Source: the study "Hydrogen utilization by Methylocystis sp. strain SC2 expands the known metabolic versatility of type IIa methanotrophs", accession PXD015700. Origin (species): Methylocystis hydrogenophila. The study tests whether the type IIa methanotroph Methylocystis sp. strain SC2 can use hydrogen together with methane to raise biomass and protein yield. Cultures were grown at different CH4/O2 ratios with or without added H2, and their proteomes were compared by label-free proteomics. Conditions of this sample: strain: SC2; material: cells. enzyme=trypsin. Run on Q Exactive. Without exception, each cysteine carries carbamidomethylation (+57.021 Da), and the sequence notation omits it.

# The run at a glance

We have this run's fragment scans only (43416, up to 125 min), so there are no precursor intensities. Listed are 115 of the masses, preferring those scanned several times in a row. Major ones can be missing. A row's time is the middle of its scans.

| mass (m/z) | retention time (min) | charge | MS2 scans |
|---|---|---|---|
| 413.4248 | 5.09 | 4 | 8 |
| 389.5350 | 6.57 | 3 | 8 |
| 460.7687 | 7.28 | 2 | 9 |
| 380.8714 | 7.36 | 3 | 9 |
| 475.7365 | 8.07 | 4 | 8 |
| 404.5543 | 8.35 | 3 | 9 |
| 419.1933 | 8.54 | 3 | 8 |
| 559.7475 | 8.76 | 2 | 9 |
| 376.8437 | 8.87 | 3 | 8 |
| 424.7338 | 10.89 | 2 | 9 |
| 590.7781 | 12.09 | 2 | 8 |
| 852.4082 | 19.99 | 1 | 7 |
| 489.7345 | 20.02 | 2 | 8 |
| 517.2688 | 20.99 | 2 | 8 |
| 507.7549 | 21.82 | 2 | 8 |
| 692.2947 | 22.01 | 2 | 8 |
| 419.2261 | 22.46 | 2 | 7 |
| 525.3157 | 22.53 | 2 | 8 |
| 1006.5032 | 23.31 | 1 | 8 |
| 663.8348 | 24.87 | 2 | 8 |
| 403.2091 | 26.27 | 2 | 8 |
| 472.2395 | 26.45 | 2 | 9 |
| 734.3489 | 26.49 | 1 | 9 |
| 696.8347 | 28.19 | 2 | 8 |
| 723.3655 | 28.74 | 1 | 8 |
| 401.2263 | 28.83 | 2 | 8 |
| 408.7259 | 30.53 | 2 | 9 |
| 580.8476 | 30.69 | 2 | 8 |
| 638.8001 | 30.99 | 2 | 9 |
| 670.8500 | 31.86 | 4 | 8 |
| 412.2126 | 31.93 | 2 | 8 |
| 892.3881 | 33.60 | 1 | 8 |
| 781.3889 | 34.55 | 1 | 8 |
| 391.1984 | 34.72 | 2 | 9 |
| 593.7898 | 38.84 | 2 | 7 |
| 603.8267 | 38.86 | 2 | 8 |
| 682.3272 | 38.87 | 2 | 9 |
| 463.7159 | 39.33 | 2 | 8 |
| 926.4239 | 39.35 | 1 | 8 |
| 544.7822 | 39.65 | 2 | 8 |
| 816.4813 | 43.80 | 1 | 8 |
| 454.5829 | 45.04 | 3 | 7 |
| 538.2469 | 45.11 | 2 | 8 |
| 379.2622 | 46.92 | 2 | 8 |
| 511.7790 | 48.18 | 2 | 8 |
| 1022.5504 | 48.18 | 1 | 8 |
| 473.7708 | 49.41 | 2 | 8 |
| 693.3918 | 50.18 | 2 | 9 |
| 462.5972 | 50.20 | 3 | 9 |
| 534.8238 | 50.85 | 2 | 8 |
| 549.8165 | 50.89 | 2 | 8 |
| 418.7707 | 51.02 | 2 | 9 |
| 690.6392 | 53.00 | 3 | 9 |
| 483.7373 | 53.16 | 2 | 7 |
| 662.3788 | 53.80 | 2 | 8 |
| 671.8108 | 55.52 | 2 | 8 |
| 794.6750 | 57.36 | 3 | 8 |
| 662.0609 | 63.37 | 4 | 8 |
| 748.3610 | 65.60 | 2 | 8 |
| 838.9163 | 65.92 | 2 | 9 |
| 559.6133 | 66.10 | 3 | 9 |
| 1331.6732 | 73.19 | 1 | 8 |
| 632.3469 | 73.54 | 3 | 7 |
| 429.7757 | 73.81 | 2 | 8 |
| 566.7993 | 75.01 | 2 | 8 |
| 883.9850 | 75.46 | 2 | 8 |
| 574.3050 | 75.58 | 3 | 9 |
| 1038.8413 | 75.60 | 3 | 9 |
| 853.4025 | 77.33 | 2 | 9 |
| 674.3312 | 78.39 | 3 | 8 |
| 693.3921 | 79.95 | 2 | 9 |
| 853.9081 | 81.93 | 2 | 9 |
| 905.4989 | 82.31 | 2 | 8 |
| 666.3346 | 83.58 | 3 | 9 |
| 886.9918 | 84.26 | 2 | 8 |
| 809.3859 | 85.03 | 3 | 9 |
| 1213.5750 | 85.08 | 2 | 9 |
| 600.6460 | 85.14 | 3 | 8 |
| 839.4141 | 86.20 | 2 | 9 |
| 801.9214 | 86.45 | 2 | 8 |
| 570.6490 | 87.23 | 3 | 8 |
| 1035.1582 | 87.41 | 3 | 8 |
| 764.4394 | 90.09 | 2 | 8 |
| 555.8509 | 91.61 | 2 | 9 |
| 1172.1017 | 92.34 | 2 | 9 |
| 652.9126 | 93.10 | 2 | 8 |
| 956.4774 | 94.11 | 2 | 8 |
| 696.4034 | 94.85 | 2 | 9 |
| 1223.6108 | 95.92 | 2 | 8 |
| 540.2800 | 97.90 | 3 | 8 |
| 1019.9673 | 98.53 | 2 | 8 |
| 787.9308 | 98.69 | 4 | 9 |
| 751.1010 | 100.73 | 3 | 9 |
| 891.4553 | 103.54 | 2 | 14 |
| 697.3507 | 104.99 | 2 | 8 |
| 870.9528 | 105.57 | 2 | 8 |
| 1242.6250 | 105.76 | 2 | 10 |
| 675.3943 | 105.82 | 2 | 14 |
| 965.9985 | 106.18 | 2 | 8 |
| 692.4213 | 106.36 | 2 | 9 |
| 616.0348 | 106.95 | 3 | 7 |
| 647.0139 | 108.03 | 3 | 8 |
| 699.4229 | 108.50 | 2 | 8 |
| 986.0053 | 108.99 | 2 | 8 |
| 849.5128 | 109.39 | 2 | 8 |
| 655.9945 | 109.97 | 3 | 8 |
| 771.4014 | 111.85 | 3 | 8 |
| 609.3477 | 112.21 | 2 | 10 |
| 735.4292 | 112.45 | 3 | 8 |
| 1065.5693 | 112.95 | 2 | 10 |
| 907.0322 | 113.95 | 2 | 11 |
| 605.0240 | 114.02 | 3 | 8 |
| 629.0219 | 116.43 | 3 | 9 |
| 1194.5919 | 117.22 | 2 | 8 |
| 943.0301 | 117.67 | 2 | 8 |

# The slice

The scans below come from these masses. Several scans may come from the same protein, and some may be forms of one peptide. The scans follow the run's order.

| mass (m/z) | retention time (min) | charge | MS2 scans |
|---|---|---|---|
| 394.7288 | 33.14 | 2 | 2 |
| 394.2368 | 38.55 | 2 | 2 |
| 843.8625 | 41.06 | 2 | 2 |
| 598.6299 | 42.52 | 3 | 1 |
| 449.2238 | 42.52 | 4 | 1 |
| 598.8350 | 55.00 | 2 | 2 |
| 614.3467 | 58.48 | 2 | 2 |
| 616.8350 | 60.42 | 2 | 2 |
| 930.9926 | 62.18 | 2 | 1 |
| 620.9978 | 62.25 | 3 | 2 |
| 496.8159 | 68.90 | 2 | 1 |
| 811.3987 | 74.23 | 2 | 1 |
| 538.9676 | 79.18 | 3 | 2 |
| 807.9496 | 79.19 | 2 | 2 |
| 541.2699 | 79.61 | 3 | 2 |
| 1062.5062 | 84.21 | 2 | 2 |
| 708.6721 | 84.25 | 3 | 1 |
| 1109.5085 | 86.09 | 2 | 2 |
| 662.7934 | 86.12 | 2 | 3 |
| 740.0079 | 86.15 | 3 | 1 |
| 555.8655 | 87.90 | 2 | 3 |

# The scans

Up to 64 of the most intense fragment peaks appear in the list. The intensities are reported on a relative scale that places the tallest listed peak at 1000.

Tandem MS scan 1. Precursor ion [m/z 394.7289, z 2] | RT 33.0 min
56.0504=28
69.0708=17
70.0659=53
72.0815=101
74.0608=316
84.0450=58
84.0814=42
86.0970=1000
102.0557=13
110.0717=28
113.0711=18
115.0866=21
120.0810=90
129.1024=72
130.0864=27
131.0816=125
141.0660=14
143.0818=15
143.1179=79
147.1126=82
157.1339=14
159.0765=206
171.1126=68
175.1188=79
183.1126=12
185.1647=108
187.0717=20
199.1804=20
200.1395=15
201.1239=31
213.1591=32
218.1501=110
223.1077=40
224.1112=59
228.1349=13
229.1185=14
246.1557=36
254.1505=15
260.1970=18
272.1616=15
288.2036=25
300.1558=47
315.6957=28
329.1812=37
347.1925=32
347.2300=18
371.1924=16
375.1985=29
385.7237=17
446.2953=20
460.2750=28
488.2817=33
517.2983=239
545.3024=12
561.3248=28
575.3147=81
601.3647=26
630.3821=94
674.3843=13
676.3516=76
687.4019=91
ID: TGLGLEAK [99%]
Protein: Aspartyl/glutamyl-tRNA(Asn/Gln) amidotransferase subunit B (gatB, A0A3G8M496, Methylocystis rosea)
Peak labels: a(1)+ (74.0608), E-H2O immonium (84.0450), K-NH3 immonium (84.0814), L/I immonium (86.0970), E immonium (102.0557), y(1)-H2O+ (129.1024), y(1)-NH3+ (130.0864), a(2)+ (131.0816), b(2)-H2O+ (141.0660), int(GL-CO) (143.1179), y(1)+ (147.1126), b(2)+ (159.0765), int(GL) (171.1126), y(2)-H2O+ (200.1395), y(2)-NH3+ (201.1239), y(2)+ (218.1501), int(GLG) (228.1349), b(3)-H2O+ (254.1505), b(3)+ (272.1616), int(GLE) (300.1558), y(6)++ (315.6957), b(4)+ (329.1812), y(3)+ (347.1925), int(GLEA) (371.1924), precursor-H2O++ (385.7237), y(4)+ (460.2750), y(5)+ (517.2983), y(6)+ (630.3821), y(7)+ (687.4019)
Likely co-fragmented peptide: IDDVSLK, charge 2, m/z 395.22; its peaks: b(2)+ (229.1185), y(2)+ (260.1970), y(3)+ (347.2300), y(4)+ (446.2953), y(5)+ (561.3248), y(6)+ (676.3516)

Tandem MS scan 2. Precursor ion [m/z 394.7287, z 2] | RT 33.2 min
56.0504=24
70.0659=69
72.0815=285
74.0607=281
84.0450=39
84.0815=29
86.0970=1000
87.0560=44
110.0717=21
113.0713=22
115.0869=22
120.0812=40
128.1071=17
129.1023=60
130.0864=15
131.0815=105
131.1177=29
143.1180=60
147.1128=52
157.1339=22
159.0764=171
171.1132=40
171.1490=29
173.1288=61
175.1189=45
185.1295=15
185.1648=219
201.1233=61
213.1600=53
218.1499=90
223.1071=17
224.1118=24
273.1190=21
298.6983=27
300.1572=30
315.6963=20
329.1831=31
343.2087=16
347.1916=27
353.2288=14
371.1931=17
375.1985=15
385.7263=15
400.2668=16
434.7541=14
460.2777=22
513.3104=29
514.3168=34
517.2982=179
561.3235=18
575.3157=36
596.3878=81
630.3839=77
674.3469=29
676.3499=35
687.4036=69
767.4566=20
The same precursor as scan 1 and at about the same time. Recurring here: that scan's y(1)+, y(2)+, y(3)+, y(4)+, y(5)+, y(6)+, y(6)++ and y(7)+.
ID: TGLGLEAK [99%]
Protein: Aspartyl/glutamyl-tRNA(Asn/Gln) amidotransferase subunit B (gatB, A0A3G8M496, Methylocystis rosea)
Peak labels: a(1)+ (74.0607), E-H2O immonium (84.0450), K-NH3 immonium (84.0815), L/I immonium (86.0970), y(1)-H2O+ (129.1023), y(1)-NH3+ (130.0864), a(2)+ (131.0815), int(GL-CO) (143.1180), y(1)+ (147.1128), b(2)+ (159.0764), int(GL) (171.1132), y(2)-NH3+ (201.1233), y(2)+ (218.1499), int(GLE) (300.1572), y(6)++ (315.6963), b(4)+ (329.1831), y(3)+ (347.1916), int(GLEA) (371.1931), precursor-H2O++ (385.7263), y(4)+ (460.2777), y(5)+ (517.2982), y(6)+ (630.3839), y(7)+ (687.4036)

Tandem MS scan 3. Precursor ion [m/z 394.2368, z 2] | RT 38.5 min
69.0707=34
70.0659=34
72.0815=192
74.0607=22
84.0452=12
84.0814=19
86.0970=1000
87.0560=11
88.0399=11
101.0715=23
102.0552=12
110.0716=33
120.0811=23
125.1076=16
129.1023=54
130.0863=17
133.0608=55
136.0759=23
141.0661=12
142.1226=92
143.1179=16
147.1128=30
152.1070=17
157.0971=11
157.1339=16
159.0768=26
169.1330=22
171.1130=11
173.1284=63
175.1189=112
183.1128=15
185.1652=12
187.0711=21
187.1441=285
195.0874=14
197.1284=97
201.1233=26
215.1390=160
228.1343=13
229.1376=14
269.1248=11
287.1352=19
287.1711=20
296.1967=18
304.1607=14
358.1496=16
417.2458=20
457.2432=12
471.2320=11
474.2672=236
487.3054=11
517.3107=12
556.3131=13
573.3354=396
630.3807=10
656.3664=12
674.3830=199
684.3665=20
ID: ITVGIER [99%]
Protein: Aspartyl/glutamyl-tRNA(Asn/Gln) amidotransferase subunit B (gatB, A0A3G8M496, Methylocystis rosea)
Peak labels: V immonium (72.0815), T immonium (74.0607), E-H2O immonium (84.0452), L/I immonium (86.0970), E immonium (102.0552), int(VG-CO) (129.1023), int(GI-CO) (143.1179), int(VG) (157.0971), int(GI) (171.1130), int(TV-CO) (173.1284), y(1)+ (175.1189), int(TV-H2O) (183.1128), a(2)+ (187.1441), b(2)-H2O+ (197.1284), int(TV) (201.1233), b(2)+ (215.1390), y(2)-NH3+ (287.1352), y(5)++ (287.1711), b(3)-H2O+ (296.1967), y(2)+ (304.1607), y(3)+ (417.2458), y(4)-NH3+ (457.2432), y(4)+ (474.2672), y(5)-NH3+ (556.3131), y(5)+ (573.3354), y(6)-H2O+ (656.3664), y(6)+ (674.3830)

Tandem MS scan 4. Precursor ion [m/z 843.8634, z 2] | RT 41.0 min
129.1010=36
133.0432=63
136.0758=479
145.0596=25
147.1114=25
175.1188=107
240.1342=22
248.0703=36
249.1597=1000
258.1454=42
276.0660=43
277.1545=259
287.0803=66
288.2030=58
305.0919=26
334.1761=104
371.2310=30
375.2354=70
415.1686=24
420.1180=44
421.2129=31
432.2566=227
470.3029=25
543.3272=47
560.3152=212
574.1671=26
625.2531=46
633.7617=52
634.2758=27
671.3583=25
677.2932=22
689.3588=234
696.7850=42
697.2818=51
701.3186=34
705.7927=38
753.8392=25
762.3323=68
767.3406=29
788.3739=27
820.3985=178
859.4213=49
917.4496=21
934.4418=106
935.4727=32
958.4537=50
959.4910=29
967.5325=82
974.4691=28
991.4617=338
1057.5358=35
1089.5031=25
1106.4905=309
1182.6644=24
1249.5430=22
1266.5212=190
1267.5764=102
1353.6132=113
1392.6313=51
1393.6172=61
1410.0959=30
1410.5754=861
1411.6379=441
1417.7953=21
ID: YIGSCDGNMEQGSLR [99%]
Protein: Aspartyl/glutamyl-tRNA(Asn/Gln) amidotransferase subunit B (gatB, A0A3G8M496, Methylocystis rosea)
Peak labels: C(cam) immonium (133.0432), Y immonium (136.0758), int(GS) (145.0596), y(1)+ (175.1188), int(IGS-H2O) (240.1342), int(SC) (248.0703), a(2)+ (249.1597), int(IGS) (258.1454), int(CD) (276.0660), b(2)+ (277.1545), int(GSC-H2O) (287.0803), y(2)+ (288.2030), int(GSC) (305.0919), b(3)+ (334.1761), y(3)+ (375.2354), int(GSCD) (420.1180), b(4)+ (421.2129), y(4)+ (432.2566), y(5)+ (560.3152), y(11)-NH3++ (625.2531), y(11)++ (633.7617), y(6)+ (689.3588), y(13)-H2O++ (696.7850), y(13)-NH3++ (697.2818), y(13)++ (705.7927), y(14)++ (762.3323), y(7)+ (820.3985), y(8)+ (934.4418), y(9)+ (991.4617), y(10)+ (1106.4905), y(11)+ (1266.5212), y(13)+ (1410.5754)

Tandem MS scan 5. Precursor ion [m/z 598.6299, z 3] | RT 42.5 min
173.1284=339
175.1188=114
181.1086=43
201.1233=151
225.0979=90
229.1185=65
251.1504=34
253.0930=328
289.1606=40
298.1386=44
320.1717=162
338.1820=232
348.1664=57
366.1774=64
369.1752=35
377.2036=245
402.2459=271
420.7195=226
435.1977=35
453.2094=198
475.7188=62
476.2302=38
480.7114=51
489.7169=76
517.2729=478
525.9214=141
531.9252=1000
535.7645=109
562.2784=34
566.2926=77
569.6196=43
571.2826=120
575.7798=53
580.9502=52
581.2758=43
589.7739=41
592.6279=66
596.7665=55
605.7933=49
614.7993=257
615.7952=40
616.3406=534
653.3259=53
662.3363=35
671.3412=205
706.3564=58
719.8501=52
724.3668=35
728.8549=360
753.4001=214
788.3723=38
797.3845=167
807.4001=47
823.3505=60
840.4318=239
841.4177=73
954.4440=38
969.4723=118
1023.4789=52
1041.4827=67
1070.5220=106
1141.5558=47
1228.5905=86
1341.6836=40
ID: SLHDLSATESHVDLNR [99%]
Protein: Aspartyl/glutamyl-tRNA(Asn/Gln) amidotransferase subunit B (gatB, A0A3G8M496, Methylocystis rosea)
Peak labels: a(2)+ (173.1284), y(1)+ (175.1188), b(2)+ (201.1233), int(SH) (225.0979), int(DL) (229.1185), int(LH) (251.1504), int(HD) (253.0930), y(2)+ (289.1606), b(3)-H2O+ (320.1717), b(3)+ (338.1820), int(LHD) (366.1774), y(6)++ (377.2036), y(3)+ (402.2459), y(7)++ (420.7195), b(4)-H2O+ (435.1977), b(4)+ (453.2094), y(4)+ (517.2729), y(14)+++ (531.9252), y(9)++ (535.7645), y(10)-H2O++ (562.2784), b(5)+ (566.2926), y(15)+++ (569.6196), y(10)++ (571.2826), b(11)++ (589.7739), precursor-H2O+++ (592.6279), y(11)-H2O++ (605.7933), y(11)++ (614.7993), y(5)+ (616.3406), b(6)+ (653.3259), y(12)-H2O++ (662.3363), y(12)++ (671.3412), b(7)-H2O+ (706.3564), y(13)-H2O++ (719.8501), b(7)+ (724.3668), y(13)++ (728.8549), y(6)+ (753.4001), y(14)-H2O++ (788.3723), y(14)++ (797.3845), b(8)-H2O+ (807.4001), y(7)+ (840.4318), b(9)+ (954.4440), y(8)+ (969.4723), b(10)-H2O+ (1023.4789), b(10)+ (1041.4827), y(9)+ (1070.5220), y(10)+ (1141.5558), y(11)+ (1228.5905), y(12)+ (1341.6836)

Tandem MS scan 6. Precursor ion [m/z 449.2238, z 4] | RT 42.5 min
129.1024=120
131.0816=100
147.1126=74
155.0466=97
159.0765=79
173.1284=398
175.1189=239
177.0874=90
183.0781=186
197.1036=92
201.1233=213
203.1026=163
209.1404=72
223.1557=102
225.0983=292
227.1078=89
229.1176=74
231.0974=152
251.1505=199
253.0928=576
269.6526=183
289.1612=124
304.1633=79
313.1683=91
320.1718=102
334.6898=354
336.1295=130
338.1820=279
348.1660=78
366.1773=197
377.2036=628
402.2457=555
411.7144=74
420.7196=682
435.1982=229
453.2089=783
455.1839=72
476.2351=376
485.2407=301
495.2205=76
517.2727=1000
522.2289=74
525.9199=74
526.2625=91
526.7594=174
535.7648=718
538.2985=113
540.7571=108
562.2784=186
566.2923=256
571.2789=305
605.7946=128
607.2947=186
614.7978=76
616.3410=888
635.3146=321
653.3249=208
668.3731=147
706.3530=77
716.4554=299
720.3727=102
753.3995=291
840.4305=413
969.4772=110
Same neutral mass as scan 5, at another charge and at about the same time. Shared peaks include that scan's y(6)+, y(6)++, y(7)+, y(7)++, y(8)+, y(9)++, y(10)++ and y(11)++.
ID: SLHDLSATESHVDLNR [99%]
Protein: Aspartyl/glutamyl-tRNA(Asn/Gln) amidotransferase subunit B (gatB, A0A3G8M496, Methylocystis rosea)
Peak labels: int(SA-CO) (131.0816), int(SA) (159.0765), a(2)+ (173.1284), y(1)+ (175.1189), int(SH-CO) (197.1036), b(2)+ (201.1233), int(TE-CO) (203.1026), int(LH-CO) (223.1557), int(SH) (225.0983), b(4)++ (227.1078), int(DL) (229.1176), int(TE) (231.0974), int(LH) (251.1505), int(HD) (253.0928), y(2)+ (289.1612), b(3)-H2O+ (320.1718), b(3)+ (338.1820), int(LHD) (366.1773), y(6)++ (377.2036), y(3)+ (402.2457), y(7)-H2O++ (411.7144), y(7)++ (420.7196), b(4)-H2O+ (435.1982), b(4)+ (453.2089), y(8)-H2O++ (476.2351), y(8)++ (485.2407), y(4)+ (517.2727), y(9)-H2O++ (526.7594), y(9)++ (535.7648), a(5)+ (538.2985), y(10)-H2O++ (562.2784), b(5)+ (566.2923), y(10)++ (571.2789), y(11)-H2O++ (605.7946), y(11)++ (614.7978), y(5)+ (616.3410), b(6)-H2O+ (635.3146), b(6)+ (653.3249), b(7)-H2O+ (706.3530), y(6)+ (753.3995), y(7)+ (840.4305), y(8)+ (969.4772)

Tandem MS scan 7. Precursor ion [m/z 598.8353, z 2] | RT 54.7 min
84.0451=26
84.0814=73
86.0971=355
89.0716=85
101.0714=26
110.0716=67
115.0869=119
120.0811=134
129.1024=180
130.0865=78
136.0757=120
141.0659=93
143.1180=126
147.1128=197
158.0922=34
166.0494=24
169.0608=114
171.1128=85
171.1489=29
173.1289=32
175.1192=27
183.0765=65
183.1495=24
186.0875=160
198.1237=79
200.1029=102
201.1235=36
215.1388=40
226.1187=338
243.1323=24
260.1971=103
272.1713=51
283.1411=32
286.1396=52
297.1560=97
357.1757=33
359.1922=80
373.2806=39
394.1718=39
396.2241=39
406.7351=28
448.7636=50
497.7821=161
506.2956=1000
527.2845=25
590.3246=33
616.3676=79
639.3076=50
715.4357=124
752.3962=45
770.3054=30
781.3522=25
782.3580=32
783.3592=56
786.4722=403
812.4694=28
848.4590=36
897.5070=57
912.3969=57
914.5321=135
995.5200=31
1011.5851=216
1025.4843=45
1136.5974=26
ID: unassigned

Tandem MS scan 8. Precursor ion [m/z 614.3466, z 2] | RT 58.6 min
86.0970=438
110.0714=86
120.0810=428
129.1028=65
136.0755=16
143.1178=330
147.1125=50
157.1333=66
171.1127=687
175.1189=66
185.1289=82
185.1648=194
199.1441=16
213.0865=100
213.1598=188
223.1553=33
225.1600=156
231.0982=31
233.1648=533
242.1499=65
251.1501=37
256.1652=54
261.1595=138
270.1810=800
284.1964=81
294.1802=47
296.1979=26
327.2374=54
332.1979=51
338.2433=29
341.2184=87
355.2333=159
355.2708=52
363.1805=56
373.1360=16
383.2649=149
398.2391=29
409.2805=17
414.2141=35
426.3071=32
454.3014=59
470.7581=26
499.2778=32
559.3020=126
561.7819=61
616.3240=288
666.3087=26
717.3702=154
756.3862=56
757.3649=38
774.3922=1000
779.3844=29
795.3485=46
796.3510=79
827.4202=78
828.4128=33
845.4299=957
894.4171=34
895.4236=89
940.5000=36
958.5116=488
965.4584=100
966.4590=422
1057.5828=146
ID: AVVLAGTGPVGMR [99%]
Protein: Methylenetetrahydrofolate dehydrogenase (F7D13_11775, A0ABX6EJM2, Methylocystis rosea)
Peak labels: L/I immonium (86.0970), a(2)+ (143.1178), int(LA-CO) (157.1333), b(2)+ (171.1127), y(1)+ (175.1189), int(LA) (185.1289), int(VL-CO) (185.1648), int(VV) (199.1441), int(VL) (213.1598), int(LAG) (242.1499), b(3)+ (270.1810), int(VLA) (284.1964), int(VLAG) (341.2184), a(4)+ (355.2708), y(3)+ (363.1805), b(4)+ (383.2649), y(9)-H2O++ (414.2141), a(5)+ (426.3071), b(5)+ (454.3014), y(10)-H2O++ (470.7581), y(5)+ (559.3020), y(6)+ (616.3240), y(7)+ (717.3702), y(8)-H2O+ (756.3862), y(8)-NH3+ (757.3649), y(8)+ (774.3922), y(9)-H2O+ (827.4202), y(9)+ (845.4299), y(10)-H2O+ (940.5000), y(10)+ (958.5116), y(11)+ (1057.5828)
Likely co-fragmented peptide: FIAVENEEFK, charge 2, m/z 613.31; its peaks: y(1)+ (147.1125), b(2)+ (261.1595), y(2)+ (294.1802), b(3)+ (332.1979), y(5)+ (666.3087), y(6)+ (795.3485), y(7)+ (894.4171), y(8)+ (965.4584)

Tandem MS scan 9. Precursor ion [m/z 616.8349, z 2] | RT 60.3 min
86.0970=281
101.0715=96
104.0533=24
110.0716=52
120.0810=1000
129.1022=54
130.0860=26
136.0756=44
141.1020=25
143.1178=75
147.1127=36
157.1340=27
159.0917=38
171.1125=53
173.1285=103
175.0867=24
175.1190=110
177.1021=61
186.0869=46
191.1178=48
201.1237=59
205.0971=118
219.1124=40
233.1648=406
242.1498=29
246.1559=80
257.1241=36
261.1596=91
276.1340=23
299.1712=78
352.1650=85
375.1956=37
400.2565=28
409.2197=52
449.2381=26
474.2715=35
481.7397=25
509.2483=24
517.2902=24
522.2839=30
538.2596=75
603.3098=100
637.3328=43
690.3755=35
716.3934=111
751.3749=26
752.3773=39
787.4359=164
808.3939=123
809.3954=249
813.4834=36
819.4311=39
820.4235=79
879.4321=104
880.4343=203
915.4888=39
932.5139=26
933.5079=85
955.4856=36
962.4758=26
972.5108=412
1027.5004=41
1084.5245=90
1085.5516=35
ID: FIGQAIEVEAR [99%]
Protein: Aspartyl/glutamyl-tRNA(Asn/Gln) amidotransferase subunit B (gatB, A0A3G8M496, Methylocystis rosea)
Peak labels: L/I immonium (86.0970), Q immonium (101.0715), F immonium (120.0810), int(IG-CO) (143.1178), int(IG) (171.1125), y(1)+ (175.1190), int(GQ) (186.0869), a(2)+ (233.1648), y(2)+ (246.1559), int(GQA) (257.1241), b(2)+ (261.1596), int(IGQ) (299.1712), y(3)+ (375.1956), y(8)-H2O++ (449.2381), y(4)+ (474.2715), y(5)+ (603.3098), y(6)+ (716.3934), y(7)+ (787.4359), y(8)+ (915.4888), y(9)-NH3+ (955.4856), y(9)+ (972.5108)

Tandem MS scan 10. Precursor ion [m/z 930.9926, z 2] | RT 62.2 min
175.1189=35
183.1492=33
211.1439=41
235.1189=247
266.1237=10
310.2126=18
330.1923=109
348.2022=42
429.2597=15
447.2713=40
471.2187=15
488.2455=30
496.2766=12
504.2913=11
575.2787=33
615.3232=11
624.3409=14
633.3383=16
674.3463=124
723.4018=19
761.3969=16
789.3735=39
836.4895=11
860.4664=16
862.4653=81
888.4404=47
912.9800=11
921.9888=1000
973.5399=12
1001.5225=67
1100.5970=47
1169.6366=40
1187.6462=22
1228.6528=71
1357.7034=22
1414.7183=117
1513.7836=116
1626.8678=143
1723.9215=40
ID: HPIVGEGAVIVDVSPSER [99%]
Protein: Aspartyl/glutamyl-tRNA(Asn/Gln) amidotransferase subunit B (gatB, A0A3G8M496, Methylocystis rosea)
Peak labels: y(1)+ (175.1189), int(PI-CO) (183.1492), int(PI) (211.1439), b(2)+ (235.1189), int(PIV) (310.2126), b(3)-H2O+ (330.1923), b(3)+ (348.2022), b(4)-H2O+ (429.2597), b(4)+ (447.2713), y(4)-NH3+ (471.2187), y(4)+ (488.2455), int(PIVGE) (496.2766), b(5)+ (504.2913), y(5)+ (575.2787), b(6)-H2O+ (615.3232), b(6)+ (633.3383), y(6)+ (674.3463), b(8)+ (761.3969), y(7)+ (789.3735), b(9)+ (860.4664), y(17)++ (862.4653), y(8)+ (888.4404), precursor-H2O++ (921.9888), b(10)+ (973.5399), y(9)+ (1001.5225), y(10)+ (1100.5970), b(12)-H2O+ (1169.6366), b(12)+ (1187.6462), y(12)+ (1228.6528), y(13)+ (1357.7034), y(14)+ (1414.7183), y(15)+ (1513.7836), y(16)+ (1626.8678), y(17)+ (1723.9215)

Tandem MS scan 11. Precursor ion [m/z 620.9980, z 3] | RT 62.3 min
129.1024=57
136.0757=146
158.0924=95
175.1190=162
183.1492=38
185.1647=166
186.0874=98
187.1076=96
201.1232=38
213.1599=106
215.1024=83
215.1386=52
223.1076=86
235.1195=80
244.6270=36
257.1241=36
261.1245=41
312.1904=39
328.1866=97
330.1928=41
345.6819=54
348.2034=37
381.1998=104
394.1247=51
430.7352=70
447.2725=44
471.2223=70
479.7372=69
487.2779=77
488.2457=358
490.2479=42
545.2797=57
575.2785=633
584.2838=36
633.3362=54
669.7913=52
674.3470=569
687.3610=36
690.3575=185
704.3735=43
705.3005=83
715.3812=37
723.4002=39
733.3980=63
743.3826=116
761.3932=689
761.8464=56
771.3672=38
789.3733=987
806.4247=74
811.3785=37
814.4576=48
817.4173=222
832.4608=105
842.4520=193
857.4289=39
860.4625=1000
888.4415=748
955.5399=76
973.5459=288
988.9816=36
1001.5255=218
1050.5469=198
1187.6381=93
The same neutral mass as scan 10, at another charge and at about the same time. Recurring here: scan 10's b(12)+, y(1)+, y(4)+, y(5)+, y(6)+, y(7)+, y(8)+ and y(9)+.
ID: HPIVGEGAVIVDVSPSER [99%]
Protein: Aspartyl/glutamyl-tRNA(Asn/Gln) amidotransferase subunit B (gatB, A0A3G8M496, Methylocystis rosea)
Peak labels: y(1)-NH3+ (158.0924), y(1)+ (175.1190), int(IV-CO) (185.1647), int(VS) (187.1076), int(IV) (213.1599), int(VD) (215.1024), b(2)+ (235.1195), y(4)++ (244.6270), int(IVD) (328.1866), b(3)-H2O+ (330.1928), b(7)++ (345.6819), b(3)+ (348.2034), b(8)++ (381.1998), b(9)++ (430.7352), b(4)+ (447.2725), y(4)-NH3+ (471.2223), b(10)++ (487.2779), y(4)+ (488.2457), y(5)+ (575.2785), b(6)+ (633.3362), y(6)+ (674.3470), b(7)+ (690.3575), a(8)+ (733.3980), b(8)-H2O+ (743.3826), b(8)+ (761.3932), y(7)-H2O+ (771.3672), y(7)+ (789.3733), b(9)-H2O+ (842.4520), b(9)+ (860.4625), y(8)+ (888.4415), b(10)-H2O+ (955.5399), b(10)+ (973.5459), y(9)+ (1001.5255), b(12)+ (1187.6381)

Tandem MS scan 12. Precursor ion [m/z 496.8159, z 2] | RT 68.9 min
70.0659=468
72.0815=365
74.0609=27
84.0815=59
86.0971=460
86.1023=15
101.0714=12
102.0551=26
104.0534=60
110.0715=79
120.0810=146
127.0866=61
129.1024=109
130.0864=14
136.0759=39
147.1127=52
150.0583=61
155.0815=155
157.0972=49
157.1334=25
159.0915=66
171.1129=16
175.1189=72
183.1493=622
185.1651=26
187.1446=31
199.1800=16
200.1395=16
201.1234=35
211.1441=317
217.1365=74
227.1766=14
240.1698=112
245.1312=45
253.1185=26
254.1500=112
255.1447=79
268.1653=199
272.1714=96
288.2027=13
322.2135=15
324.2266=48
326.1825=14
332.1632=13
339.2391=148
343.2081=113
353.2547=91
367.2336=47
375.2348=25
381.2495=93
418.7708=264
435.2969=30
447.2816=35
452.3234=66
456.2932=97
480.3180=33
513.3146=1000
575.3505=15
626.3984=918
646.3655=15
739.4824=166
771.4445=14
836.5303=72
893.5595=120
ID: VGPILGLAPR [99%]
Protein: Penicillin-binding protein 2 (F7D13_14480, A0ABX6EM85, Methylocystis rosea)
Peak labels: P immonium (70.0659), V immonium (72.0815), L/I immonium (86.0971), int(GP-CO) (127.0866), a(2)+ (129.1024), int(GP) (155.0815), b(2)+ (157.0972), int(LG) (171.1129), y(1)+ (175.1189), int(PI-CO) (183.1493), int(IL-CO) (199.1800), int(PI) (211.1441), int(IL) (227.1766), b(3)+ (254.1500), y(2)-NH3+ (255.1447), int(GPI) (268.1653), y(2)+ (272.1714), int(PIL) (324.2266), y(3)-NH3+ (326.1825), a(4)+ (339.2391), y(3)+ (343.2081), b(4)+ (367.2336), int(GPIL) (381.2495), y(8)++ (418.7708), y(9)++ (447.2816), a(5)+ (452.3234), y(4)+ (456.2932), b(5)+ (480.3180), y(5)+ (513.3146), y(6)+ (626.3984), y(7)+ (739.4824), y(8)+ (836.5303), y(9)+ (893.5595)

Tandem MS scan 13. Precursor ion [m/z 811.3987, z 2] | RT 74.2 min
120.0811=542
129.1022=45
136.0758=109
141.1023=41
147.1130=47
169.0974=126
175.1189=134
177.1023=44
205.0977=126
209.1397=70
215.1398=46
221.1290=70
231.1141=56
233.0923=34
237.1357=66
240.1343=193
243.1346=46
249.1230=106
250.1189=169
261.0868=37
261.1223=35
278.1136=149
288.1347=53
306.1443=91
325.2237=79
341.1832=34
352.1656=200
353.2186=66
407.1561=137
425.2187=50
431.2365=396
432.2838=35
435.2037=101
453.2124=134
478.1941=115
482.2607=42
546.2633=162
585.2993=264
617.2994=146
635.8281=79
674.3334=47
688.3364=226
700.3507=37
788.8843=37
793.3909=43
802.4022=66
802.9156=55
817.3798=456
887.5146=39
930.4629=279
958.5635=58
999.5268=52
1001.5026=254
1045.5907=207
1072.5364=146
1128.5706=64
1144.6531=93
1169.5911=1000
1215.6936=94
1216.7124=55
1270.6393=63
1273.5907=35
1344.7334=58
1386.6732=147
ID: FGFTPAAIEAADNAAR [99%]
Protein: Methylenetetrahydrofolate dehydrogenase (F7D13_11775, A0ABX6EJM2, Methylocystis rosea)
Peak labels: F immonium (120.0811), int(PA-CO) (141.1023), int(PA) (169.0974), y(1)+ (175.1189), a(2)+ (177.1023), b(2)+ (205.0977), int(IE-CO) (215.1398), int(FT-CO) (221.1290), int(FT-H2O) (231.1141), int(PAA) (240.1343), int(IE) (243.1346), int(FT) (249.1230), int(GFT-H2O) (288.1347), int(GFT) (306.1443), int(TPAA) (341.1832), b(3)+ (352.1656), int(PAAI) (353.2186), a(4)+ (425.2187), y(4)+ (431.2365), b(4)-H2O+ (435.2037), b(4)+ (453.2124), int(PAAIE) (482.2607), y(5)+ (546.2633), y(12)++ (585.2993), y(6)+ (617.2994), y(13)++ (635.8281), b(7)-H2O+ (674.3334), y(7)+ (688.3364), y(14)-H2O++ (700.3507), precursor-H2O++ (802.4022), y(8)+ (817.3798), y(9)+ (930.4629), y(10)+ (1001.5026), y(11)+ (1072.5364), y(12)+ (1169.5911), y(13)+ (1270.6393)

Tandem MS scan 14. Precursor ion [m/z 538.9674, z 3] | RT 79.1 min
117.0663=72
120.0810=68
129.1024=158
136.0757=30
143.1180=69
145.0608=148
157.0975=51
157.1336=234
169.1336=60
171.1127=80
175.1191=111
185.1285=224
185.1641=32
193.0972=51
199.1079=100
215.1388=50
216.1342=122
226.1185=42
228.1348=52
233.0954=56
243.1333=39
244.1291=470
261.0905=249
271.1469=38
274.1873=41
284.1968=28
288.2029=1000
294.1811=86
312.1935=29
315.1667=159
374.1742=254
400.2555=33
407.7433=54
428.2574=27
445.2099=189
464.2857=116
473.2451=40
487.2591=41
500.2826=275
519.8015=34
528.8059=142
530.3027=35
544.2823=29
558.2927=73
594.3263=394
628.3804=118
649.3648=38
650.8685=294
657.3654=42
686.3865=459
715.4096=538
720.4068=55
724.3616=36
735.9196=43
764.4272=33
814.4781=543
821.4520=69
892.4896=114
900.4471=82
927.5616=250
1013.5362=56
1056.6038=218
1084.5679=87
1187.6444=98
ID: SGVALMEIVSKPDLR [99%]
Protein: Aspartyl/glutamyl-tRNA(Asn/Gln) amidotransferase subunit B (gatB, A0A3G8M496, Methylocystis rosea)
Peak labels: a(2)+ (117.0663), int(GV-CO) (129.1024), int(VA-CO) (143.1180), b(2)+ (145.0608), int(GV) (157.0975), int(VA) (171.1127), y(1)+ (175.1191), int(EI-CO) (215.1388), a(3)+ (216.1342), b(3)-H2O+ (226.1185), int(GVA) (228.1348), int(ME-CO) (233.0954), int(EI) (243.1333), b(3)+ (244.1291), int(ME) (261.0905), int(VAL) (284.1968), y(2)+ (288.2029), b(4)+ (315.1667), int(LME) (374.1742), y(7)++ (407.7433), int(ALME) (445.2099), y(8)++ (464.2857), int(MEIV) (473.2451), int(LMEI) (487.2591), y(4)+ (500.2826), y(9)-H2O++ (519.8015), y(9)++ (528.8059), y(10)++ (594.3263), y(5)+ (628.3804), y(11)++ (650.8685), y(12)++ (686.3865), y(6)+ (715.4096), y(13)++ (735.9196), y(14)++ (764.4272), y(7)+ (814.4781), y(8)+ (927.5616), y(9)+ (1056.6038), y(10)+ (1187.6444)
Likely co-fragmented peptide: ALATALDFVR, charge 2, m/z 538.81; its peaks: b(2)+ (185.1285), y(2)+ (274.1873), y(5)+ (649.3648), y(6)+ (720.4068), y(7)+ (821.4520), y(8)+ (892.4896)

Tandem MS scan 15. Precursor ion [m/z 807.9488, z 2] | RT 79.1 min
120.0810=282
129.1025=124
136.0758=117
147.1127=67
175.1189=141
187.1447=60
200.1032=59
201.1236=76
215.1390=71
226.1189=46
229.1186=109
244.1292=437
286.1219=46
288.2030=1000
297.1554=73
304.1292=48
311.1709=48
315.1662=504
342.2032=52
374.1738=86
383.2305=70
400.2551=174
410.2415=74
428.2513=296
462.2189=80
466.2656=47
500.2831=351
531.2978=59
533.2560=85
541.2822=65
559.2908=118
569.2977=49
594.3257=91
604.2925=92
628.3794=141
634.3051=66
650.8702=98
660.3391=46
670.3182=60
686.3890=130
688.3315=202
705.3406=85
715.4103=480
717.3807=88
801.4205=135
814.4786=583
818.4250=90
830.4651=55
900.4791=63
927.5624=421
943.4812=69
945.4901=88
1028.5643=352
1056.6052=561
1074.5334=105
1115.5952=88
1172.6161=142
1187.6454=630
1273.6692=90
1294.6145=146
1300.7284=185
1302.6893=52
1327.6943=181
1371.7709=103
The same neutral mass as scan 14, at another charge and at about the same time. Recurring here: that scan's y(6)+, y(7)+, y(8)+, y(9)+, y(10)+, y(10)++, y(11)++ and y(12)++.
ID: SGVALMEIVSKPDLR [99%]
Protein: Aspartyl/glutamyl-tRNA(Asn/Gln) amidotransferase subunit B (gatB, A0A3G8M496, Methylocystis rosea)
Peak labels: y(1)+ (175.1189), b(3)-H2O+ (226.1189), b(3)+ (244.1292), y(2)+ (288.2030), b(4)-H2O+ (297.1554), b(4)+ (315.1662), int(LME) (374.1738), a(5)+ (400.2551), b(5)-H2O+ (410.2415), b(5)+ (428.2513), y(4)+ (500.2831), a(6)+ (531.2978), b(6)-H2O+ (541.2822), b(6)+ (559.2908), y(10)++ (594.3257), y(5)+ (628.3794), y(11)++ (650.8702), a(7)+ (660.3391), b(7)-H2O+ (670.3182), y(12)++ (686.3890), b(7)+ (688.3315), y(6)+ (715.4103), b(8)+ (801.4205), y(7)+ (814.4786), b(9)+ (900.4791), y(8)+ (927.5624), y(9)+ (1056.6052), y(10)+ (1187.6454), y(11)+ (1300.7284), b(13)+ (1327.6943), y(12)+ (1371.7709)
Likely co-fragmented peptide: LDLTGSPILAGEVSDK, charge 2, m/z 807.93; its peaks: y(1)+ (147.1127), b(2)+ (229.1186), b(3)+ (342.2032), y(6)+ (634.3051), y(7)+ (705.3406), y(8)+ (818.4250), y(10)+ (1028.5643), y(11)+ (1115.5952), y(12)+ (1172.6161), y(13)+ (1273.6692)

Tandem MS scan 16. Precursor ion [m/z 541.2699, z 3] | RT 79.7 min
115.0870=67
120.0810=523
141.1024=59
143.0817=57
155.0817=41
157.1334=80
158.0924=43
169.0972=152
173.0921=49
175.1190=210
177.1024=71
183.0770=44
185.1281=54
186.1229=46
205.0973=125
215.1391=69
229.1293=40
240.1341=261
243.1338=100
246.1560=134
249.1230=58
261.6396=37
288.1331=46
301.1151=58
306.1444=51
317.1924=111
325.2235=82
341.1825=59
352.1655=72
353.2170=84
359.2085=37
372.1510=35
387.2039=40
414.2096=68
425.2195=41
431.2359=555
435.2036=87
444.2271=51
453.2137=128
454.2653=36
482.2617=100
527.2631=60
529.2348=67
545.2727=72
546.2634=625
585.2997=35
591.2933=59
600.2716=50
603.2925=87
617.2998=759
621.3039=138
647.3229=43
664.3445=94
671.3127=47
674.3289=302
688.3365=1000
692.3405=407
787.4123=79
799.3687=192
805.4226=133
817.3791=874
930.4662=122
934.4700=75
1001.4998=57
The same neutral mass as scan 13, at another charge, but 5 min later. Shared peaks include scan 13's y(4)+, y(5)+, y(6)+, y(7)+, y(8)+, y(9)+, y(10)+ and y(12)++.
ID: FGFTPAAIEAADNAAR [99%]
Protein: Methylenetetrahydrofolate dehydrogenase (F7D13_11775, A0ABX6EJM2, Methylocystis rosea)
Peak labels: int(AA-CO) (115.0870), F immonium (120.0810), int(PA-CO) (141.1024), int(AA) (143.0817), int(AI-CO) (157.1334), y(1)-NH3+ (158.0924), int(PA) (169.0972), y(1)+ (175.1190), a(2)+ (177.1024), int(AI) (185.1281), b(2)+ (205.0973), int(IE-CO) (215.1391), y(2)-NH3+ (229.1293), int(PAA) (240.1341), int(IE) (243.1338), y(2)+ (246.1560), int(FT) (249.1230), int(GFT-H2O) (288.1331), int(ADN) (301.1151), int(GFT) (306.1444), y(3)+ (317.1924), int(TPAA) (341.1825), b(3)+ (352.1655), int(PAAI) (353.2170), int(AADN) (372.1510), y(4)-NH3+ (414.2096), a(4)+ (425.2195), y(4)+ (431.2359), b(4)-H2O+ (435.2036), b(4)+ (453.2137), int(PAAIE) (482.2617), y(5)-NH3+ (529.2348), y(5)+ (546.2634), y(12)++ (585.2997), y(6)-NH3+ (600.2716), b(6)-H2O+ (603.2925), y(6)+ (617.2998), b(6)+ (621.3039), a(7)+ (664.3445), y(7)-NH3+ (671.3127), b(7)-H2O+ (674.3289), y(7)+ (688.3365), b(7)+ (692.3405), b(8)-H2O+ (787.4123), y(8)-H2O+ (799.3687), b(8)+ (805.4226), y(8)+ (817.3791), y(9)+ (930.4662), b(9)+ (934.4700), y(10)+ (1001.4998)

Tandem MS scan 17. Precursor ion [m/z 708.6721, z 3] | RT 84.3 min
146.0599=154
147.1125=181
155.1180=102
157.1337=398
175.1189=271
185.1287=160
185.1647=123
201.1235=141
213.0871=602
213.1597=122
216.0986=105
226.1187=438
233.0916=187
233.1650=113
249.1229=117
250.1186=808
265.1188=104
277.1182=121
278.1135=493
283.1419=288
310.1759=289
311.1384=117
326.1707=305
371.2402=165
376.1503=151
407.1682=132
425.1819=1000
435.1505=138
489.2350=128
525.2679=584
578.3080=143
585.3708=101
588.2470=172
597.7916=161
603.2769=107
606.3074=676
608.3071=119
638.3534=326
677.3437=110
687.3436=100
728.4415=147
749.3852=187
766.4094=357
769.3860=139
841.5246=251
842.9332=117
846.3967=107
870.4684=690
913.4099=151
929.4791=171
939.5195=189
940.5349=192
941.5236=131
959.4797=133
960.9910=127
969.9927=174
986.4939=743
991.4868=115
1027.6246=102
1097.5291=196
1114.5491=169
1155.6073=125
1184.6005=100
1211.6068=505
ID: NYFYPDLPQGYQISQYK [99%]
Protein: Aspartyl/glutamyl-tRNA(Asn/Gln) amidotransferase subunit B (gatB, A0A3G8M496, Methylocystis rosea)
Peak labels: y(1)+ (147.1125), int(IS) (201.1235), int(PD) (213.0871), int(SQ) (216.0986), int(PQ) (226.1187), a(2)+ (250.1186), b(2)+ (278.1135), int(PQG) (283.1419), y(2)+ (310.1759), int(YF) (311.1384), int(PDL) (326.1707), int(YPD) (376.1503), b(3)-H2O+ (407.1682), b(3)+ (425.1819), int(YPDL) (489.2350), y(4)+ (525.2679), b(4)+ (588.2470), y(10)-NH3++ (597.7916), y(10)++ (606.3074), int(PDLPQG) (608.3071), y(5)+ (638.3534), int(PQGYQI) (687.3436), y(6)-NH3+ (749.3852), y(6)+ (766.4094), b(7)+ (913.4099), y(7)+ (929.4791), y(8)+ (986.4939), y(9)-NH3+ (1097.5291), y(9)+ (1114.5491), y(10)+ (1211.6068)

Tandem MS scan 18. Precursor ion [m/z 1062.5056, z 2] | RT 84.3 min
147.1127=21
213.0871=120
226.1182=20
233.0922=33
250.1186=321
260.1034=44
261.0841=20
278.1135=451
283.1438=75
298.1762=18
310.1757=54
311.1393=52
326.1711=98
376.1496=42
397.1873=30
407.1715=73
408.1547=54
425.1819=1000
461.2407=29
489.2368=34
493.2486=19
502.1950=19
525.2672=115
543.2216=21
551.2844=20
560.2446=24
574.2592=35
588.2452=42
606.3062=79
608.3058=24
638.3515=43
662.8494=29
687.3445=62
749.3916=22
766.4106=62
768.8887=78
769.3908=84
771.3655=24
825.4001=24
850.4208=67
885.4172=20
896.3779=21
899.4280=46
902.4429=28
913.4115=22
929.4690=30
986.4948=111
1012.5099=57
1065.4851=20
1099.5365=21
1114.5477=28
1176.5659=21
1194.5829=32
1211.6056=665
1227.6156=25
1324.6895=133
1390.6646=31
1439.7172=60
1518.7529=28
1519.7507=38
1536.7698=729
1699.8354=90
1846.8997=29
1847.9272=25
Same neutral mass as scan 17, in a different charge state and at about the same time. The peaks in common include scan 17's y(4)+, y(5)+, y(6)+, y(7)+, y(8)+, y(9)+, y(10)+ and y(10)++.
ID: NYFYPDLPQGYQISQYK [99%]
Protein: Aspartyl/glutamyl-tRNA(Asn/Gln) amidotransferase subunit B (gatB, A0A3G8M496, Methylocystis rosea)
Peak labels: y(1)+ (147.1127), int(PD) (213.0871), int(PQ) (226.1182), a(2)+ (250.1186), b(2)-H2O+ (260.1034), b(2)-NH3+ (261.0841), b(2)+ (278.1135), int(YF-CO) (283.1438), y(2)+ (310.1757), int(YF) (311.1393), int(PDL) (326.1711), int(YPD) (376.1496), a(3)+ (397.1873), b(3)-H2O+ (407.1715), b(3)-NH3+ (408.1547), b(3)+ (425.1819), int(YPDL) (489.2368), y(4)+ (525.2672), int(PDLPQ) (551.2844), int(PQGYQ) (574.2592), b(4)+ (588.2452), y(10)++ (606.3062), int(PDLPQG) (608.3058), y(5)+ (638.3515), y(11)++ (662.8494), int(PQGYQI) (687.3445), y(6)+ (766.4106), y(13)++ (768.8887), y(13)++ isotope (769.3908), y(14)++ (850.4208), a(7)+ (885.4172), b(7)-NH3+ (896.3779), b(7)+ (913.4115), y(7)+ (929.4690), y(8)+ (986.4948), y(9)+ (1114.5477), y(10)-NH3+ (1194.5829), y(10)+ (1211.6056), y(11)+ (1324.6895), y(12)+ (1439.7172), y(13)-H2O+ (1518.7529), y(13)-NH3+ (1519.7507), y(13)+ (1536.7698), y(14)+ (1699.8354), y(15)+ (1846.8997)

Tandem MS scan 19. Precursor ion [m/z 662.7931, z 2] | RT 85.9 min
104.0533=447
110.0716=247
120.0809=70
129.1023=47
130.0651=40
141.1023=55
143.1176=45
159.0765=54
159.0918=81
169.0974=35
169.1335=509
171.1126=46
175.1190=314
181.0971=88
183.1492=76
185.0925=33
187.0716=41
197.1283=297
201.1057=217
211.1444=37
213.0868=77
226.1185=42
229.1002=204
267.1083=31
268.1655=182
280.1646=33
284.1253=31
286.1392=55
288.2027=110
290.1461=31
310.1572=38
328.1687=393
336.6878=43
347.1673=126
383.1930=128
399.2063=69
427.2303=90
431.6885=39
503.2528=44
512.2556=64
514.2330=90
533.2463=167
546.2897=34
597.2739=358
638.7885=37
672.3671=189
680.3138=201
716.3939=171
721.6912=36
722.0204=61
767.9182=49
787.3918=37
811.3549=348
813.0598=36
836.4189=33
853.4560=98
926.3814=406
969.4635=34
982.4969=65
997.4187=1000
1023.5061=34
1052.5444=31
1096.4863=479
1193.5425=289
ID: MPVADMFWGDR [99%]
Protein: VOC family protein (F7D13_05310, A0ABX6EHR6, Methylocystis rosea)
Peak labels: M immonium (104.0533), F immonium (120.0809), int(VA-CO) (143.1176), int(AD-CO) (159.0765), W immonium (159.0918), int(PV-CO) (169.1335), int(VA) (171.1126), y(1)+ (175.1190), int(AD) (187.0716), int(PV) (197.1283), a(2)+ (201.1057), b(2)+ (229.1002), int(PVA) (268.1655), int(VAD) (286.1392), y(2)+ (290.1461), b(3)-H2O+ (310.1572), b(3)+ (328.1687), y(3)+ (347.1673), int(PVAD) (383.1930), b(4)+ (399.2063), b(5)+ (514.2330), y(4)+ (533.2463), y(10)++ (597.2739), y(5)+ (680.3138), y(6)+ (811.3549), y(7)+ (926.3814), y(8)+ (997.4187), y(9)+ (1096.4863), y(10)+ (1193.5425)

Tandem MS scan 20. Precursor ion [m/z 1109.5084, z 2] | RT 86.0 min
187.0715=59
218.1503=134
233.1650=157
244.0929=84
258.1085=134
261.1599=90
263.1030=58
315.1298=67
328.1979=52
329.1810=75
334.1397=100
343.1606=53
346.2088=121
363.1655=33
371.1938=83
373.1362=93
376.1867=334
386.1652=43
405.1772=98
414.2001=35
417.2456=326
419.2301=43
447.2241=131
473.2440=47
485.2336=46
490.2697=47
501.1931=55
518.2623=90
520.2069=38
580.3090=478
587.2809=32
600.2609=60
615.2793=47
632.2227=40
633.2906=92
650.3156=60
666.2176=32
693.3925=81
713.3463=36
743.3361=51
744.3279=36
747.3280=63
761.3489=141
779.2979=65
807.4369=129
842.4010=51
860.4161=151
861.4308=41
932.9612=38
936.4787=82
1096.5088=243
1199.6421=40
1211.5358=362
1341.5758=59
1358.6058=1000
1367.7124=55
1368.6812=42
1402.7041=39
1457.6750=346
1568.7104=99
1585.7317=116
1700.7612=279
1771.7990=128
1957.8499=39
ID: LFDAADQVFDCENIYAQAK [99%]
Protein: Methylenetetrahydrofolate dehydrogenase (F7D13_11775, A0ABX6EJM2, Methylocystis rosea)
Peak labels: int(DA) (187.0715), y(2)+ (218.1503), a(2)+ (233.1650), int(DQ) (244.0929), int(DAA) (258.1085), b(2)+ (261.1599), int(FD) (263.1030), int(ADQ) (315.1298), y(3)-H2O+ (328.1979), y(3)-NH3+ (329.1810), int(FDA) (334.1397), int(DQV) (343.1606), y(3)+ (346.2088), int(YAQ) (363.1655), int(DAAD) (373.1362), b(3)+ (376.1867), int(AADQ) (386.1652), int(FDAA) (405.1772), int(ADQV) (414.2001), y(4)+ (417.2456), a(4)+ (419.2301), b(4)+ (447.2241), a(5)+ (490.2697), b(5)+ (518.2623), y(5)+ (580.3090), b(6)-H2O+ (615.2793), b(6)+ (633.2906), y(6)+ (693.3925), b(7)-H2O+ (743.3361), b(7)+ (761.3489), y(7)+ (807.4369), b(8)-H2O+ (842.4010), b(8)+ (860.4161), y(8)+ (936.4787), y(9)+ (1096.5088), y(10)+ (1211.5358), y(11)-NH3+ (1341.5758), y(11)+ (1358.6058), y(12)+ (1457.6750), y(13)-NH3+ (1568.7104), y(13)+ (1585.7317), y(14)+ (1700.7612), y(15)+ (1771.7990), y(17)+ (1957.8499)

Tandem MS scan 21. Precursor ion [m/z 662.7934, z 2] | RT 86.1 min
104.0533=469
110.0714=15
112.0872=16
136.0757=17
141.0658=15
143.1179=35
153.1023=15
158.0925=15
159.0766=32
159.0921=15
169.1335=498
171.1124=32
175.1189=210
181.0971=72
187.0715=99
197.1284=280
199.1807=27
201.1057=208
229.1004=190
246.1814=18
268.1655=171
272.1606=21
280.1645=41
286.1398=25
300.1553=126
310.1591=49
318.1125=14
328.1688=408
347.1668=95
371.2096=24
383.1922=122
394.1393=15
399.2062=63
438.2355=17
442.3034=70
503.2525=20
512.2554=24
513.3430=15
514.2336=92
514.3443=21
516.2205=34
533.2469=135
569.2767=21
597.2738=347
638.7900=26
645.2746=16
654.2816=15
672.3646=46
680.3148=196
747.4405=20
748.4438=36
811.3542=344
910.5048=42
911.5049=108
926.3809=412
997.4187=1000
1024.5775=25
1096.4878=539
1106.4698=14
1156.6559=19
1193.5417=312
Same precursor as scan 19 and at about the same time. Recurring here: scan 19's y(4)+, y(5)+, y(6)+, y(7)+, y(8)+, y(9)+, y(10)+ and y(10)++.
ID: MPVADMFWGDR [99%]
Protein: VOC family protein (F7D13_05310, A0ABX6EHR6, Methylocystis rosea)
Peak labels: M immonium (104.0533), R-NH3 immonium (112.0872), int(VA-CO) (143.1179), y(1)-NH3+ (158.0925), int(AD-CO) (159.0766), W immonium (159.0921), int(PV-CO) (169.1335), int(VA) (171.1124), y(1)+ (175.1189), int(AD) (187.0715), int(PV) (197.1284), a(2)+ (201.1057), b(2)+ (229.1004), int(PVA) (268.1655), int(VAD) (286.1398), b(3)-H2O+ (310.1591), int(ADM) (318.1125), b(3)+ (328.1688), y(3)+ (347.1668), a(4)+ (371.2096), int(PVAD) (383.1922), b(4)+ (399.2062), b(5)+ (514.2336), y(4)-NH3+ (516.2205), y(4)+ (533.2469), y(10)++ (597.2738), b(6)+ (645.2746), precursor-NH3++ (654.2816), y(5)+ (680.3148), y(6)+ (811.3542), y(7)+ (926.3809), y(8)+ (997.4187), y(9)+ (1096.4878), y(10)+ (1193.5417)

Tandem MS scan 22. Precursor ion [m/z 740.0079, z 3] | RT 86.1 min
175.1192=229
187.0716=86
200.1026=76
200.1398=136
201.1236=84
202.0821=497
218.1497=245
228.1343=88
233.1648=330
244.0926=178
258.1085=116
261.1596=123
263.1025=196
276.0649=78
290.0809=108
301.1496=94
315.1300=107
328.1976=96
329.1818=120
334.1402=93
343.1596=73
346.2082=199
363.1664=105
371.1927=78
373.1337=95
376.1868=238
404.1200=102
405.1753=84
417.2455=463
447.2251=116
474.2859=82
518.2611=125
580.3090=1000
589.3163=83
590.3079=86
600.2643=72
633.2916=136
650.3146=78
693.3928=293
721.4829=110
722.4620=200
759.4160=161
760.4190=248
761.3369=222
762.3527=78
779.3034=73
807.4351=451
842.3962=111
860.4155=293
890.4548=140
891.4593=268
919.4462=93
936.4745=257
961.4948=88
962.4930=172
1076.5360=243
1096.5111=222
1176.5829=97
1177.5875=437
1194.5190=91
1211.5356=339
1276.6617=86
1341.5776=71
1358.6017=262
Same neutral mass as scan 20, in a different charge state and at about the same time. Recurring here: scan 20's y(4)+, y(5)+, y(6)+, y(7)+, y(8)+, y(9)+, y(10)+ and y(11)+.
ID: LFDAADQVFDCENIYAQAK [99%]
Protein: Methylenetetrahydrofolate dehydrogenase (F7D13_11775, A0ABX6EJM2, Methylocystis rosea)
Peak labels: int(DA) (187.0716), int(AQ) (200.1026), y(2)-H2O+ (200.1398), y(2)-NH3+ (201.1236), y(2)+ (218.1497), int(QV) (228.1343), a(2)+ (233.1648), int(DQ) (244.0926), int(DAA) (258.1085), b(2)+ (261.1596), int(FD) (263.1025), int(DC) (276.0649), int(CE) (290.0809), int(ADQ) (315.1300), y(3)-H2O+ (328.1976), y(3)-NH3+ (329.1818), int(FDA) (334.1402), int(DQV) (343.1596), y(3)+ (346.2082), int(YAQ) (363.1664), int(DAAD) (373.1337), b(3)+ (376.1868), int(CEN) (404.1200), int(FDAA) (405.1753), y(4)+ (417.2455), b(4)+ (447.2251), b(5)+ (518.2611), y(5)+ (580.3090), b(6)+ (633.2916), y(6)+ (693.3928), y(7)+ (807.4351), b(8)-H2O+ (842.3962), b(8)+ (860.4155), y(8)-NH3+ (919.4462), y(8)+ (936.4745), y(9)+ (1096.5111), y(10)-NH3+ (1194.5190), y(10)+ (1211.5356), y(11)-NH3+ (1341.5776), y(11)+ (1358.6017)
Likely co-fragmented peptide: SNVTNAMGIDWLR, charge 2, m/z 738.87; its peaks: y(1)+ (175.1192), b(2)+ (202.0821), b(3)+ (301.1496), y(3)+ (474.2859), y(6)+ (759.4160), y(7)+ (890.4548), y(8)+ (961.4948), y(10)+ (1176.5829)

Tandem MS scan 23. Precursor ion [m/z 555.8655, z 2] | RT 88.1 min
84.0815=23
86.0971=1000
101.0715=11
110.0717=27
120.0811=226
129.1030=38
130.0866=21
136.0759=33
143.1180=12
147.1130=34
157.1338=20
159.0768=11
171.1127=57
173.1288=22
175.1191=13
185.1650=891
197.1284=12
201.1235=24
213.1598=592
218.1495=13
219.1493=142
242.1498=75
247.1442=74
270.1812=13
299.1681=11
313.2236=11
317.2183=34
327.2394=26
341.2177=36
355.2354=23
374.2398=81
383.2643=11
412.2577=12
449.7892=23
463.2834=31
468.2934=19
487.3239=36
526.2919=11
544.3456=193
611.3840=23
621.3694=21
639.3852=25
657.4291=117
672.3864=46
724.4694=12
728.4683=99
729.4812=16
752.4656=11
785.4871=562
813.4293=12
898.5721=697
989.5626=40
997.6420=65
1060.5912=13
ID: IVIGALGLGGLK [99%]
Protein: Methylenetetrahydrofolate dehydrogenase (F7D13_11775, A0ABX6EJM2, Methylocystis rosea)
Peak labels: K-NH3 immonium (84.0815), L/I immonium (86.0971), y(1)-H2O+ (129.1030), y(1)-NH3+ (130.0866), int(IG-CO) (143.1180), y(1)+ (147.1130), int(IG) (171.1127), a(2)+ (185.1650), b(2)+ (213.1598), int(IGA) (242.1498), int(VIG) (270.1812), y(3)+ (317.2183), int(VIGA) (341.2177), int(IGAL) (355.2354), y(4)+ (374.2398), b(4)+ (383.2643), y(10)++ (449.7892), y(5)+ (487.3239), y(6)+ (544.3456), y(7)+ (657.4291), y(8)+ (728.4683), y(9)+ (785.4871), y(10)+ (898.5721), y(11)+ (997.6420)

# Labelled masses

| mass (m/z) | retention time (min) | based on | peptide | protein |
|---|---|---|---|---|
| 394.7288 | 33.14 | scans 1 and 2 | TGLGLEAK | gatB |
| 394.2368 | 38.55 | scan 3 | ITVGIER | gatB |
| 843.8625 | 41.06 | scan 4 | YIGSCDGNMEQGSLR | gatB |
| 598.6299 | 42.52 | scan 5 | SLHDLSATESHVDLNR | gatB |
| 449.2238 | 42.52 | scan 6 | SLHDLSATESHVDLNR | gatB |
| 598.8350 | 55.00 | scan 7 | no label | - |
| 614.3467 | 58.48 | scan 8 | AVVLAGTGPVGMR | Methylenetetrahydrofolate dehydrogenase (A0ABX6EJM2) |
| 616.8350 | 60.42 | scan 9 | FIGQAIEVEAR | gatB |
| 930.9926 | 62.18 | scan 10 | HPIVGEGAVIVDVSPSER | gatB |
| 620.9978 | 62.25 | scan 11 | HPIVGEGAVIVDVSPSER | gatB |
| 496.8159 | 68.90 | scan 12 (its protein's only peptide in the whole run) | VGPILGLAPR | Penicillin-binding protein 2 (A0ABX6EM85) (rests on one peptide) |
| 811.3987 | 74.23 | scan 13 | FGFTPAAIEAADNAAR | Methylenetetrahydrofolate dehydrogenase (A0ABX6EJM2) |
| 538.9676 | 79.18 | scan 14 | SGVALMEIVSKPDLR | gatB |
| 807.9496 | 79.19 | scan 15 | SGVALMEIVSKPDLR | gatB |
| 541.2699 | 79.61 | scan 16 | FGFTPAAIEAADNAAR | Methylenetetrahydrofolate dehydrogenase (A0ABX6EJM2) |
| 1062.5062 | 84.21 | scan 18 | NYFYPDLPQGYQISQYK | gatB |
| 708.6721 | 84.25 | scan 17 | NYFYPDLPQGYQISQYK | gatB |
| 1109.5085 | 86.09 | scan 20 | LFDAADQVFDCENIYAQAK | Methylenetetrahydrofolate dehydrogenase (A0ABX6EJM2) |
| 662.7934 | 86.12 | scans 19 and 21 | MPVADMFWGDR | VOC family protein (A0ABX6EHR6) |
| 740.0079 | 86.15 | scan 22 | LFDAADQVFDCENIYAQAK | Methylenetetrahydrofolate dehydrogenase (A0ABX6EJM2) |
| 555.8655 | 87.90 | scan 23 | IVIGALGLGGLK | Methylenetetrahydrofolate dehydrogenase (A0ABX6EJM2) |

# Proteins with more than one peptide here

- Scans 1, 2, 3, 4, 5, 6, 9, 10, 11, 14, 15, 17 and 18: 8 peptides of Aspartyl/glutamyl-tRNA(Asn/Gln) amidotransferase subunit B (gatB, A0A3G8M496, Methylocystis rosea). These scans cover residues 77-84, 95-136, 146-176, 194-208 and 236-246 of its 489 residues.
- Scans 8, 13, 16, 20, 22 and 23: 4 peptides of Methylenetetrahydrofolate dehydrogenase (F7D13_11775, A0ABX6EJM2, Methylocystis rosea). These scans cover residues 121-133, 166-181, 243-254 and 265-283 of its 286 residues.